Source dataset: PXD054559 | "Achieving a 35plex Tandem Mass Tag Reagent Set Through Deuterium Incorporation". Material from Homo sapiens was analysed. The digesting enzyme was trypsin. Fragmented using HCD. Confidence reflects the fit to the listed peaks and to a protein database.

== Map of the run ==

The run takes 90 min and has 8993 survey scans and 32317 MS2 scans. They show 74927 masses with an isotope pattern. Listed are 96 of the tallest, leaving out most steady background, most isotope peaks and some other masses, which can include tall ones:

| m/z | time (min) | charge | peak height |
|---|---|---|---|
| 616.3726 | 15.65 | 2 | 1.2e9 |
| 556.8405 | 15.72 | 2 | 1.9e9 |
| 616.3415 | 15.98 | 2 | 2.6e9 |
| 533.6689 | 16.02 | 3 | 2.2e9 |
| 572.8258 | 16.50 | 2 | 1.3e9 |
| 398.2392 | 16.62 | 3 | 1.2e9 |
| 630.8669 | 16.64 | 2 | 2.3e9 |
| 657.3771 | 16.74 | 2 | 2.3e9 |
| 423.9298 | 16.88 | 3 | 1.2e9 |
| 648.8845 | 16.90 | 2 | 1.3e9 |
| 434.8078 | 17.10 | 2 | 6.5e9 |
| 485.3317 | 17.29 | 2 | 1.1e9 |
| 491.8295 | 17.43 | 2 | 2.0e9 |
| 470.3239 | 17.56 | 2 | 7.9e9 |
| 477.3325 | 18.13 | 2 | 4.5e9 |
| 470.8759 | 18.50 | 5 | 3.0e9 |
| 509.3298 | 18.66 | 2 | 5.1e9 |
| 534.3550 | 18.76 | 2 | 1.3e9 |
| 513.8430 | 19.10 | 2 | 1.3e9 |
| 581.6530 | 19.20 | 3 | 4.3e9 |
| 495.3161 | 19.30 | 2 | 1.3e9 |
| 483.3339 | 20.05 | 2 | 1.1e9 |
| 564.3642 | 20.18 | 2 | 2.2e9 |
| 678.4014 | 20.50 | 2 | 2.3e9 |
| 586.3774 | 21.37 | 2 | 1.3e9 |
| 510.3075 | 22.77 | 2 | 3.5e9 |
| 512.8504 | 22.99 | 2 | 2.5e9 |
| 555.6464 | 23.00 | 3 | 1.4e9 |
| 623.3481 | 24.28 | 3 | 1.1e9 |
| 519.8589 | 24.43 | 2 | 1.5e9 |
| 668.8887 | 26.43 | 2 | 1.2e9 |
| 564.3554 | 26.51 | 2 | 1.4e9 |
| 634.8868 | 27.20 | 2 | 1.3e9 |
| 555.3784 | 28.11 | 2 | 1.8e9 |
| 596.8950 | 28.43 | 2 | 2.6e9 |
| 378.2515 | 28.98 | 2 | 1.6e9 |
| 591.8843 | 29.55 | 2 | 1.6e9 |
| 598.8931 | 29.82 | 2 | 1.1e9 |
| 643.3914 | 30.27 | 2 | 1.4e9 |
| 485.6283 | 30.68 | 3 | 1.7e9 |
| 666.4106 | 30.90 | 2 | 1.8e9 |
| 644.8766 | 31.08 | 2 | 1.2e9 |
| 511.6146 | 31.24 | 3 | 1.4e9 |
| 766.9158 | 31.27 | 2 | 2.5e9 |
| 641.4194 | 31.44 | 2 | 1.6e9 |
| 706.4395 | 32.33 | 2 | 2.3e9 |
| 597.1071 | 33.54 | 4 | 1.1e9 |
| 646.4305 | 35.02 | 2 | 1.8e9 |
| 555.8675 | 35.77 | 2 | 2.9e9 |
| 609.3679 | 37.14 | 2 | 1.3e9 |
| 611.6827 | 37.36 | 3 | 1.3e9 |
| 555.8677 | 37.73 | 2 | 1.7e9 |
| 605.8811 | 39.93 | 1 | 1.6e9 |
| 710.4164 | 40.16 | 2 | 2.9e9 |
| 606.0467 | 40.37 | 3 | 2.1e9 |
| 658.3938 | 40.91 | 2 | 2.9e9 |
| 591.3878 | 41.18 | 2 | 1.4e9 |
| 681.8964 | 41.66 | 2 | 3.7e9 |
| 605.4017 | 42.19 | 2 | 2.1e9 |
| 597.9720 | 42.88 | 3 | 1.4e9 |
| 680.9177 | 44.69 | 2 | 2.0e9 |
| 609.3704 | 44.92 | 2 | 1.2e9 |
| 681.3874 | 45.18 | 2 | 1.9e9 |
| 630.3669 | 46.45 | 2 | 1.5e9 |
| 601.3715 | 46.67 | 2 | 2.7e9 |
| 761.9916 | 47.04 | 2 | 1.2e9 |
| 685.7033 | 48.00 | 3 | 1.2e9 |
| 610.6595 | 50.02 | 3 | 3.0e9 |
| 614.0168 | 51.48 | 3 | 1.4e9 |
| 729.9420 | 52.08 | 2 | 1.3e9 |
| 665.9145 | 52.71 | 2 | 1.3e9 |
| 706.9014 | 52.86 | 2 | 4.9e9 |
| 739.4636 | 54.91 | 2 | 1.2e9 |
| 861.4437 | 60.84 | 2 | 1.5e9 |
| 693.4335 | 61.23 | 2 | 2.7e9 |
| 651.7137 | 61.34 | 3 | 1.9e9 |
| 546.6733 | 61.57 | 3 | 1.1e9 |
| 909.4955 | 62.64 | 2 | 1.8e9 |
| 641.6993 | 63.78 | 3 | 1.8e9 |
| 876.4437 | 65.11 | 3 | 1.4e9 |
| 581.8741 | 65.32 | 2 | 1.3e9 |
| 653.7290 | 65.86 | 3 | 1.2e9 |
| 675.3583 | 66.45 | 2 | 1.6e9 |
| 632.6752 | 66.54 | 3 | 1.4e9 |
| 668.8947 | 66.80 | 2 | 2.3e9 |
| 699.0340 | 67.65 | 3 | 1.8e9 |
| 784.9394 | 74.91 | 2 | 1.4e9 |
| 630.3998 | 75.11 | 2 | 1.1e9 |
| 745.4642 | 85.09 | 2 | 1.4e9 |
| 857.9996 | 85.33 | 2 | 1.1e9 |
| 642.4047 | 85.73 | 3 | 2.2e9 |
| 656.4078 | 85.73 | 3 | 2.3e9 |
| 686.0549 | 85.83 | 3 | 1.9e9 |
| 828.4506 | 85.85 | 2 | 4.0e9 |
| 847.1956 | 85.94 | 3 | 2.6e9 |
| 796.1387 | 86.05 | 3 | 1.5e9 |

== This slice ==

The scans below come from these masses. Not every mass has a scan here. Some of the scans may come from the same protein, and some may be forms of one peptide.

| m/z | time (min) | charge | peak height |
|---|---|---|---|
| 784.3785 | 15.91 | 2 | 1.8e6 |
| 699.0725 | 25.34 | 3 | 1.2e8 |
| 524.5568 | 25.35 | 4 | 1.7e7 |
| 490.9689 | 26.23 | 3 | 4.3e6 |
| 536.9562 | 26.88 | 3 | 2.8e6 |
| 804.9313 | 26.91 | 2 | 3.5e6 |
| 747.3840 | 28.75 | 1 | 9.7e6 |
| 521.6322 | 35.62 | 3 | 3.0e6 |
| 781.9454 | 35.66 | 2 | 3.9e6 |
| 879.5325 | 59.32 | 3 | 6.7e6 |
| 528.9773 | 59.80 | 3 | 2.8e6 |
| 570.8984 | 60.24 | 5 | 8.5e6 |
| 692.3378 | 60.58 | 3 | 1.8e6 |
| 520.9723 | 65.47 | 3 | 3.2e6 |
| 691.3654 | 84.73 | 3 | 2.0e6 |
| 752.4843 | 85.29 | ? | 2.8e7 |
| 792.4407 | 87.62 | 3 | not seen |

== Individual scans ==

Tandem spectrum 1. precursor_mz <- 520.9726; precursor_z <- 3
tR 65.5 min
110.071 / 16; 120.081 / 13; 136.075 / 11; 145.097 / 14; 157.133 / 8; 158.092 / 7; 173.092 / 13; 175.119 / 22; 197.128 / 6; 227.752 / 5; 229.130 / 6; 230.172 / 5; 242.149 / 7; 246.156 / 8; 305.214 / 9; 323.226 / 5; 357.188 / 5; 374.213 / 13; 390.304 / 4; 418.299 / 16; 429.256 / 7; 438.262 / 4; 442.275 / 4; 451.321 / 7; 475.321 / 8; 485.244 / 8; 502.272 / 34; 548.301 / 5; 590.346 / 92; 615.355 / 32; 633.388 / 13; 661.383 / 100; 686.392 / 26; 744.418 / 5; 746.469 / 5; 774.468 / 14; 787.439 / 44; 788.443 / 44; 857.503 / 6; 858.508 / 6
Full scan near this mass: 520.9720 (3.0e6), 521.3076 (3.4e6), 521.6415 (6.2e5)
Assigned peaks:
  661.383 b4
  590.346 b3
  788.443 y7 isotope
  787.439 y7
  502.272 y4
  615.355 y5
  686.392 y6
  175.119 y1
  418.299 b1
  774.468 b5
  145.097 int(TA-CO)
  374.213 y3
  173.092 int(TA)
  633.388 a4
  305.214 cleaved tag
  475.321 b2
  246.156 y2
  485.244 y4-NH3
  158.092 y1-NH3
  242.149 int(LQ)
  858.508 b6-H2O isotope
  857.503 b6-H2O
  229.130 y2-NH3
  357.188 y3-NH3
  746.469 a5
  390.304 a1
Top hit: [+304.2071]-LGDAITALQQAR (prob. 99%)
Source protein: Tetratricopeptide repeat protein 21B (TTC21B, Q7Z4L5)

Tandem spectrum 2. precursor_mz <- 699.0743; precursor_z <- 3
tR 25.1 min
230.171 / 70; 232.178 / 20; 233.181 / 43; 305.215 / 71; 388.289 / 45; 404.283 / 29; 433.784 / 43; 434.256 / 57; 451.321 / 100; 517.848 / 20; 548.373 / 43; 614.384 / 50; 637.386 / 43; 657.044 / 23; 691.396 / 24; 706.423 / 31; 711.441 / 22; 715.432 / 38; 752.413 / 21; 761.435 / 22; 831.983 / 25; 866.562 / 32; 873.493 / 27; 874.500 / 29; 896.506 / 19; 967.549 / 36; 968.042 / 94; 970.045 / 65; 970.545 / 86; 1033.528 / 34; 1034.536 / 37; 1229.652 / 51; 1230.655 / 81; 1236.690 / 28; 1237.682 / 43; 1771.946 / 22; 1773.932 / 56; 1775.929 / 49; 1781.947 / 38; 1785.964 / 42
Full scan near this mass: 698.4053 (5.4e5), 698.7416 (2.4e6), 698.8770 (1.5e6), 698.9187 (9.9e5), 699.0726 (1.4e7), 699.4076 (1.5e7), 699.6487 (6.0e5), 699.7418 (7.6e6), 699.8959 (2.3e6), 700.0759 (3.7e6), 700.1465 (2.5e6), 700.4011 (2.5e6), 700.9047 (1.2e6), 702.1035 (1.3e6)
Assigned peaks:
  451.321 y1
  305.215 cleaved tag
  434.256 b1
  1229.652 y8
  614.384 y2
  433.784 b2^2
  715.432 y3
  1034.536 y6 isotope
  1033.528 y6
  866.562 b2
  874.500 y5 isotope
  873.493 y5
Top hit: [+304.2071]-EK[+304.2071]PVC[+57.0215]GTTYK[+304.2071] (prob. 99%)
Source protein: Caprin-1 (CAPRIN1, Q14444)

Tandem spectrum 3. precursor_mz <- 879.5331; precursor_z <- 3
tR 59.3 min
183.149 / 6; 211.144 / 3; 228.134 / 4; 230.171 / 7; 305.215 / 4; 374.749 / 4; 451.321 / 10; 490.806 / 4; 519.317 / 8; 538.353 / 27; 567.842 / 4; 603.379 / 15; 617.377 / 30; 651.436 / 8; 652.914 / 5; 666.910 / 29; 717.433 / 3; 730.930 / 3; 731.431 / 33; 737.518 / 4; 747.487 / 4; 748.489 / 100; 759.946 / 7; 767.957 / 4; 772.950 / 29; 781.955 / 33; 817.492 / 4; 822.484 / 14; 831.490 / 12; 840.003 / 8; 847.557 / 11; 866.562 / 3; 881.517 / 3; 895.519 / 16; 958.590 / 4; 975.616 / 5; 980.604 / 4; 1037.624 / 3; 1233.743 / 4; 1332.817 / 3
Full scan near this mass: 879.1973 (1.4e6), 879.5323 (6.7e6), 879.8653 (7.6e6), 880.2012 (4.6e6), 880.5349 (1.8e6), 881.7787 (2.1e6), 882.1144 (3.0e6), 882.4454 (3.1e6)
Assigned peaks:
  748.489 y4
  781.955 b9^2
  731.431 b8^2
  617.377 b6^2
  772.950 b9-H2O^2
  666.910 b7^2
  538.353 y2
  895.519 b11^2
  822.484 b10-H2O^2
  831.490 b10^2
  847.557 y5
  451.321 y1
  651.436 y3
  519.317 b4^2
  183.149 int(PL-CO)
  975.616 y6
  374.749 y4^2
  305.215 cleaved tag
  567.842 b5^2
  1233.743 b6
  980.604 b3
  737.518 b1
  958.590 y6-NH3
  490.806 b3^2
  228.134 int(VQ)
  1037.624 b4
  1332.817 b7
  866.562 b2
  211.144 int(PL)
Top hit: [+304.2071]-K[+304.2071]ENGPVVETVQVPLSK[+304.2071] (prob. 99%)
Source protein: Polyribonucleotide nucleotidyltransferase 1, mitochondrial (PNPT1, Q8TCS8)

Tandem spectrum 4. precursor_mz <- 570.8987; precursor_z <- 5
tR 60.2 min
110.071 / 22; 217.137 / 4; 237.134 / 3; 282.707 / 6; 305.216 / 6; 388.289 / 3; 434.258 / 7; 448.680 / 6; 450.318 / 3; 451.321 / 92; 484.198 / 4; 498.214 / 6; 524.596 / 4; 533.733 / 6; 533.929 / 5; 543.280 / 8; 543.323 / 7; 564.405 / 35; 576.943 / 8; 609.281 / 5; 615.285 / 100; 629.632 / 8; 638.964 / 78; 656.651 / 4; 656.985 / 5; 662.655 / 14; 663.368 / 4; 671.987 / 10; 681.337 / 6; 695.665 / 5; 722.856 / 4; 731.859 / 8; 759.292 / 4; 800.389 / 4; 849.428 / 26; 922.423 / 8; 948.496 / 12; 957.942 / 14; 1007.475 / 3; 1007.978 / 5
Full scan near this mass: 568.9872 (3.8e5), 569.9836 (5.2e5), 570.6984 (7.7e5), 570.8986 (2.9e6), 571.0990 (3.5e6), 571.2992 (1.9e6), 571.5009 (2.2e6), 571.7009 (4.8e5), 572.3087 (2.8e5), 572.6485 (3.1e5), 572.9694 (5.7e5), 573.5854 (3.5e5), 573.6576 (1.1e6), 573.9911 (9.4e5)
Assigned peaks:
  615.285 b14^3
  451.321 y1
  638.964 b15^3
  564.405 y2
  849.428 b6
  110.071 immonium H
  957.942 b15^2
  948.496 b7
  671.987 b16^3
  543.280 b8^2
  731.859 b11^2
  576.943 b13^3
  922.423 b14^2
  681.337 b10^2
  282.707 y2^2
  305.216 cleaved tag
  533.929 b12^3
  695.665 b17^3
  1007.978 b16^2 isotope
  722.856 b11-H2O^2
  800.389 b12^2
  663.368 b4
  237.134 int(VH)
  1007.475 b16^2
Top hit: [+304.2071]-ATGEADVHFETHEDAVAAMLK[+304.2071] (prob. 99%)
Source protein: G-rich sequence factor 1 (GRSF1, Q12849)

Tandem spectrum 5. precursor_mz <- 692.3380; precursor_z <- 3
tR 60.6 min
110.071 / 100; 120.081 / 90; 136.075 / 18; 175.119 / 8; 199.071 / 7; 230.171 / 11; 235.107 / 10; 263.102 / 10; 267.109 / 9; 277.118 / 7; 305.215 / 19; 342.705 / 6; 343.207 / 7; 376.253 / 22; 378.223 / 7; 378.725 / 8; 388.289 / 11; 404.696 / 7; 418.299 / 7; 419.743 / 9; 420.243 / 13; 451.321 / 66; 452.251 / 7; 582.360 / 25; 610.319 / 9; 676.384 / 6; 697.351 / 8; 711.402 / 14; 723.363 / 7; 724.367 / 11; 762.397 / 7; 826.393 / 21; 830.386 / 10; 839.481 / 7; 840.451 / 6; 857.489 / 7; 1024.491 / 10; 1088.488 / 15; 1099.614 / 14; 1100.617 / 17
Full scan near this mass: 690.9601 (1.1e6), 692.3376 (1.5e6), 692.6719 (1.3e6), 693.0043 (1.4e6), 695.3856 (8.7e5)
Assigned peaks:
  120.081 immonium F
  451.321 y1
  582.360 y2
  826.393 b5
  305.215 cleaved tag
  1088.488 b7
  711.402 y3
  1024.491 b7-CH4SO
  235.107 int(FD-CO)
  263.102 int(FD)
  610.319 b3
  697.351 b4
  277.118 int(EF)
  452.251 b1
  762.397 b5-CH4SO
  840.451 y4
Top hit: [+304.2071]-M[+15.9949]TGSEFDFEEMK[+304.2071] (prob. 99%)
Source protein: Rab GDP dissociation inhibitor beta (GDI2, P50395)

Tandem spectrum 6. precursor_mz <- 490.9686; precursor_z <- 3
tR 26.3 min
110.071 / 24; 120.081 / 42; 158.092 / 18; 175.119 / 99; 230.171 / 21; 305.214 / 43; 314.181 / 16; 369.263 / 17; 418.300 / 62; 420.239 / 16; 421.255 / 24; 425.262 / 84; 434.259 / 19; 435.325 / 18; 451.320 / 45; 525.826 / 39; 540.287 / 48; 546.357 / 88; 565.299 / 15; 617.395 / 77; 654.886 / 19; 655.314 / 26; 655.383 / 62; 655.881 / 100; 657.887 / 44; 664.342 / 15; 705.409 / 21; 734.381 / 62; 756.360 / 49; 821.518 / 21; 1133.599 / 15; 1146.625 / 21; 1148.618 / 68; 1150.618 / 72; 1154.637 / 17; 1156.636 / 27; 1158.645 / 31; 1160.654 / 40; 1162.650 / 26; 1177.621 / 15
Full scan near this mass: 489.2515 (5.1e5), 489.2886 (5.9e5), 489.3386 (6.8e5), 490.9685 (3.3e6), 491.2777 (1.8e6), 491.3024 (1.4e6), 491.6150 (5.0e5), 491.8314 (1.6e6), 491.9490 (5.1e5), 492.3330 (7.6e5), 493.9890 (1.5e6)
Assigned peaks:
  175.119 y1
  734.381 y6
  305.214 cleaved tag
  120.081 immonium F
  525.826 b4^2
  421.255 y3
  158.092 y1-NH3
  369.263 b1^2
Top hit: [+304.2071]-K[+304.2071]PSEVFR (prob. 85%)
Source protein: E3 ubiquitin-protein ligase Jade-2 (JADE2, Q9NQC1) (or a close relative)

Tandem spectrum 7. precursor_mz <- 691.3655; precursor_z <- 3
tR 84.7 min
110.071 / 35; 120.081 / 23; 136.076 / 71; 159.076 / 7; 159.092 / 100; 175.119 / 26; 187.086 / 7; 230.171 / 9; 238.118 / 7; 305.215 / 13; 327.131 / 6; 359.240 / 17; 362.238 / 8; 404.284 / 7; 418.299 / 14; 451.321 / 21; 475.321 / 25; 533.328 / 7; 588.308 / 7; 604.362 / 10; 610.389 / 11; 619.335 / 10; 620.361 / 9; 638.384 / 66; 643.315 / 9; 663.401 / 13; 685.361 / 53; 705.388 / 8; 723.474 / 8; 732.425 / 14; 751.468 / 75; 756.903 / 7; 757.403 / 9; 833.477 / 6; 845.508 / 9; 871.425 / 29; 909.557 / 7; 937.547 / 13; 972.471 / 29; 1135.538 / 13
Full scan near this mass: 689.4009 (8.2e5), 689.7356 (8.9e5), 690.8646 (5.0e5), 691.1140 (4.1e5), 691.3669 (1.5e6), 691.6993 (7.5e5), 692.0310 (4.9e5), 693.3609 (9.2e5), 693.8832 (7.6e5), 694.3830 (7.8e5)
Assigned peaks:
  159.092 immonium W
  751.468 b4
  136.076 immonium Y
  638.384 b3
  685.361 y6
  871.425 y8
  972.471 y9
  175.119 y1
  475.321 b2
  359.240 y3
  305.215 cleaved tag
  1135.538 y10
  937.547 b5
  610.389 a3
  362.238 b1
  723.474 a4
  909.557 a5
  159.076 int(TG)
  588.308 y5
  327.131 int(PND)
Top hit: [+304.2071]-GLYLWYTGEPNDALR (prob. 99%)
Source protein: Tetratricopeptide repeat protein 21B (TTC21B, Q7Z4L5)

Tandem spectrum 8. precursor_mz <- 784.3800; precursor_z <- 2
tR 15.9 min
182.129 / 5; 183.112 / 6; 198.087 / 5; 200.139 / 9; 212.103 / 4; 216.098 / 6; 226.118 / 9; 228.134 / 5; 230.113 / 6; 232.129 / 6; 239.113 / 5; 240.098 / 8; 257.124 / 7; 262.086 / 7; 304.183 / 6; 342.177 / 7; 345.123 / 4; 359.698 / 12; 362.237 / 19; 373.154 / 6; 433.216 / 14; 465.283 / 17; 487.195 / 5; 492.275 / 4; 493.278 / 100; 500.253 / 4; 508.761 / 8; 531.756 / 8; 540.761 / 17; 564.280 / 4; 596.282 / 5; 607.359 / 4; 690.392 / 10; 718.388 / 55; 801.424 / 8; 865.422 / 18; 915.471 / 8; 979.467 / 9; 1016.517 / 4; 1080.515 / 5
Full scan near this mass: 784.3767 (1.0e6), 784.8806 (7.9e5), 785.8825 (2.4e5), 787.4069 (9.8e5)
Assigned peaks:
  493.278 b2
  718.388 b4
  362.237 b1
  865.422 b5
  465.283 a2
  690.392 a4
  979.467 b6
  226.118 int(PQ)
  200.139 int(QV-CO)
  801.424 b5-CH4SO
  915.471 b6-CH4SO
  342.177 y3-H2O
  257.124 int(QQ)
  262.086 int(M[+15.9949]N)
  216.098 int(NT)
  232.129 y2
  230.113 int(TQ)
  373.154 int(PQM[+15.9949])
  228.134 int(QV)
  198.087 int(NT-H2O)
  487.195 int(PQM[+15.9949]N)
  1080.515 b7
  212.103 int(TQ-H2O)
  1016.517 b7-CH4SO
Top hit: [+304.2071]-GMPQM[+15.9949]NTQQVN (prob. 99%)
Source protein: Caprin-1 (CAPRIN1, Q14444)

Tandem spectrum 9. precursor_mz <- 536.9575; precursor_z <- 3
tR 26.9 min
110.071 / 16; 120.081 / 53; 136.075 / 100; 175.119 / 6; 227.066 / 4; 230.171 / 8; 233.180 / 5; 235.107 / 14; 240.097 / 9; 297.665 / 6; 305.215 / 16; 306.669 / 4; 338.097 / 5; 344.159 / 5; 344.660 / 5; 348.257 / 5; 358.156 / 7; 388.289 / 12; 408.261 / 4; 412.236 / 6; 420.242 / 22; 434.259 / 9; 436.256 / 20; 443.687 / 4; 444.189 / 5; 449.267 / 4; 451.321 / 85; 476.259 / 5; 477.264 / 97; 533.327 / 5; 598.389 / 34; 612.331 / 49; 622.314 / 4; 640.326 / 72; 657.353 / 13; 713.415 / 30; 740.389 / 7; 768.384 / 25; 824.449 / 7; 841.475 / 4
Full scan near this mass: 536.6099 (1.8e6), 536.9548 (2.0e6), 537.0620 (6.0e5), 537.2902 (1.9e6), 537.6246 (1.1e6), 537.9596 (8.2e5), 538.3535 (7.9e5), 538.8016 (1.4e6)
Assigned peaks:
  136.075 immonium Y
  477.264 b2
  451.321 y1
  640.326 b3
  120.081 immonium F
  612.331 a3
  598.389 y2
  713.415 y3
  768.384 b4
  420.242 b1
  305.215 cleaved tag
  824.449 y4-NH3
  740.389 a4
  841.475 y4
  449.267 a2
  622.314 b3-H2O
Top hit: [+304.2071]-DGYQQN[+0.9840]FK[+304.2071] (prob. 99%)
Source protein: Caprin-1 (CAPRIN1, Q14444)

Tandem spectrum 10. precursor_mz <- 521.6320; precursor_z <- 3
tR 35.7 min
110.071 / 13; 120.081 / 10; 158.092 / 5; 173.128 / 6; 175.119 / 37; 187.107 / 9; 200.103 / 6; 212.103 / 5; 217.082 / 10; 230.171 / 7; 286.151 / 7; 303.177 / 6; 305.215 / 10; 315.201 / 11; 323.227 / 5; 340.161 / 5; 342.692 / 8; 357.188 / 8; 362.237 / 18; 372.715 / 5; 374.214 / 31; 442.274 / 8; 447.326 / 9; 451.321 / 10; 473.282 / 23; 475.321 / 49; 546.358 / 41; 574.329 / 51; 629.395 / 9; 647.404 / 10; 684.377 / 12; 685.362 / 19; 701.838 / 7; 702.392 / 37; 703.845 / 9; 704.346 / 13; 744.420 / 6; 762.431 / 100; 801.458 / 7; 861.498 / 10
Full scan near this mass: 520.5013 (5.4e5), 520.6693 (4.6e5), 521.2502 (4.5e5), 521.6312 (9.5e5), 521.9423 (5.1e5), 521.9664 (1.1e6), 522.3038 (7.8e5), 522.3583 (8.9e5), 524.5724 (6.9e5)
Assigned peaks:
  762.431 b5
  574.329 y5
  475.321 b2
  546.358 b3
  702.392 y6
  175.119 y1
  374.214 y3
  473.282 y4
  685.362 y6-NH3
  362.237 b1
  684.377 y6-H2O
  217.082 int(TD)
  861.498 b6
  647.404 b4
  305.215 cleaved tag
  629.395 b4-H2O
  447.326 a2
  357.188 y3-NH3
  342.692 y6-H2O^2
  286.151 y2-NH3
  801.458 y7
  744.420 b5-H2O
  303.177 y2
  200.103 int(AQ)
  158.092 y1-NH3
Top hit: [+304.2071]-GLATDVQTVAQR (prob. 99%)
Source protein: Proteasome subunit beta type-3 (PSMB3, P49720)

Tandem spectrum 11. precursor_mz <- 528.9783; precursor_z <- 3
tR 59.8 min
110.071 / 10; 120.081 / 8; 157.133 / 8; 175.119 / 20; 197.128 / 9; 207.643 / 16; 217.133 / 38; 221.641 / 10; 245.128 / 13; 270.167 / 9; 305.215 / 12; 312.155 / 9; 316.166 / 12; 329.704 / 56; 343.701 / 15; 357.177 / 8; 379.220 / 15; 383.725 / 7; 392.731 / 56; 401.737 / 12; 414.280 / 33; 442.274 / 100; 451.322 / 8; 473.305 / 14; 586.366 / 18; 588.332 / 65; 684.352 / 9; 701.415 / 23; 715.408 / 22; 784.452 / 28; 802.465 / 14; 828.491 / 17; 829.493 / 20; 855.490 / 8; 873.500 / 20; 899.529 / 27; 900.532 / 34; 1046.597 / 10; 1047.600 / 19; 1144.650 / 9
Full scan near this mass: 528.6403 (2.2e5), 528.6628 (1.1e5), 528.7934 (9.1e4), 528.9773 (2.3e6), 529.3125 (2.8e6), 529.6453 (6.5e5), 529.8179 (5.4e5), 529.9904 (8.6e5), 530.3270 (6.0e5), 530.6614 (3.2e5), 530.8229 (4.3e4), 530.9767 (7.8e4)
Assigned peaks:
  442.274 b1
  414.280 a1
  899.529 y8
  715.408 y6
  175.119 y1
  586.366 y5
  828.491 y7
  379.220 b4^2
  343.701 b3^2
  305.215 cleaved tag
  316.166 int(PFA)
  1046.597 y9
  221.641 b1^2
  110.071 immonium H
  270.167 b2^2
  357.177 int(IEN)
  120.081 immonium F
Top hit: [+304.2071]-HPFAIENIIAR (prob. 99%)
Source protein: Forkhead box protein B1 (FOXB1, Q99853)

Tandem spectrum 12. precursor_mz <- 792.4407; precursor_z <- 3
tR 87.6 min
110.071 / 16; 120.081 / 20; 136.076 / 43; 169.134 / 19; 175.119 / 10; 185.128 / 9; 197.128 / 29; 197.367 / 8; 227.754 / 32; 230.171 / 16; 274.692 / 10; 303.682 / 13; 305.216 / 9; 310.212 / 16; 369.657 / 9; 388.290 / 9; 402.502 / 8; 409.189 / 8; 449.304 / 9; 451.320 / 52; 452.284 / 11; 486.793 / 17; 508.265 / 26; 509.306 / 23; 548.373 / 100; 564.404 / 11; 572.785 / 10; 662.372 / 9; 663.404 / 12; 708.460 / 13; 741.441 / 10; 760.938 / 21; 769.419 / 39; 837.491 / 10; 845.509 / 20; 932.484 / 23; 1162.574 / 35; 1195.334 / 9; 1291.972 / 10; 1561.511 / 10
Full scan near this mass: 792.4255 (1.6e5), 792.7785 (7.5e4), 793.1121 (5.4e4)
Assigned peaks:
  548.373 y2
  451.320 y1
  136.076 immonium Y
  769.419 b4
  1162.574 b7
  197.128 int(PV)
  932.484 b5
  509.306 b2
  120.081 immonium F
  169.134 int(PV-CO)
  310.212 int(PVI)
  663.404 y3
  452.284 b1
  274.692 y2^2
  305.216 cleaved tag
  185.128 int(IA)
Top hit: [+304.2071]-FGPYYTEPVIAGLDPK[+304.2071] (prob. 90%)
Source protein: Proteasome subunit beta type-3 (PSMB3, P49720)

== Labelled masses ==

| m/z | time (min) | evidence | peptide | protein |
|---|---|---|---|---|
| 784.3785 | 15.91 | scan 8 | [+304.2071]-GMPQM[+15.9949]NTQQVN | CAPRIN1 |
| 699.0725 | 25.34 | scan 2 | [+304.2071]-EK[+304.2071]PVC[+57.0215]GTTYK[+304.2071] | CAPRIN1 |
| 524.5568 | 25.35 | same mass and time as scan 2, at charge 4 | [+304.2071]-EK[+304.2071]PVC[+57.0215]GTTYK[+304.2071] | CAPRIN1 |
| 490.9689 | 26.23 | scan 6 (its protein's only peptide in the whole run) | [+304.2071]-K[+304.2071]PSEVFR | JADE2 (or a close relative) (rests on one peptide) |
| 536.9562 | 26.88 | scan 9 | [+304.2071]-DGYQQN[+0.9840]FK[+304.2071] | CAPRIN1 |
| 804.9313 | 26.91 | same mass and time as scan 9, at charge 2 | [+304.2071]-DGYQQN[+0.9840]FK[+304.2071] | CAPRIN1 |
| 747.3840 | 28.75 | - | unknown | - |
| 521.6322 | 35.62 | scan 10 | [+304.2071]-GLATDVQTVAQR | PSMB3 |
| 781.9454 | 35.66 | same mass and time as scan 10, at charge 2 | [+304.2071]-GLATDVQTVAQR | PSMB3 |
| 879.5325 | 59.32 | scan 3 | [+304.2071]-K[+304.2071]ENGPVVETVQVPLSK[+304.2071] | PNPT1 |
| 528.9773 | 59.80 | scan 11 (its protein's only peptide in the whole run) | [+304.2071]-HPFAIENIIAR | FOXB1 (rests on one peptide) |
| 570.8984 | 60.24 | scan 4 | [+304.2071]-ATGEADVHFETHEDAVAAMLK[+304.2071] | GRSF1 |
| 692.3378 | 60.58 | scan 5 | [+304.2071]-M[+15.9949]TGSEFDFEEMK[+304.2071] | GDI2 |
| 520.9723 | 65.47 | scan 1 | [+304.2071]-LGDAITALQQAR | TTC21B |
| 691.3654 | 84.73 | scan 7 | [+304.2071]-GLYLWYTGEPNDALR | TTC21B |
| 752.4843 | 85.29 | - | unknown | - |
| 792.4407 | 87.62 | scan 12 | [+304.2071]-FGPYYTEPVIAGLDPK[+304.2071] | PSMB3 |

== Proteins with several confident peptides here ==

- Scans 1 and 7: 2 peptides of Tetratricopeptide repeat protein 21B (TTC21B, Q7Z4L5). These scans cover residues 847-858 and 1030-1044 of its 1316 residues.
- Scans 2, 8 and 9: 3 peptides of Caprin-1 (CAPRIN1, Q14444). These scans cover residues 222-231, 668-675 and 699-709 of its 709 residues.
- Scans 10 and 12: 2 peptides of Proteasome subunit beta type-3 (PSMB3, P49720). These scans cover residues 55-66 and 100-115 of its 205 residues.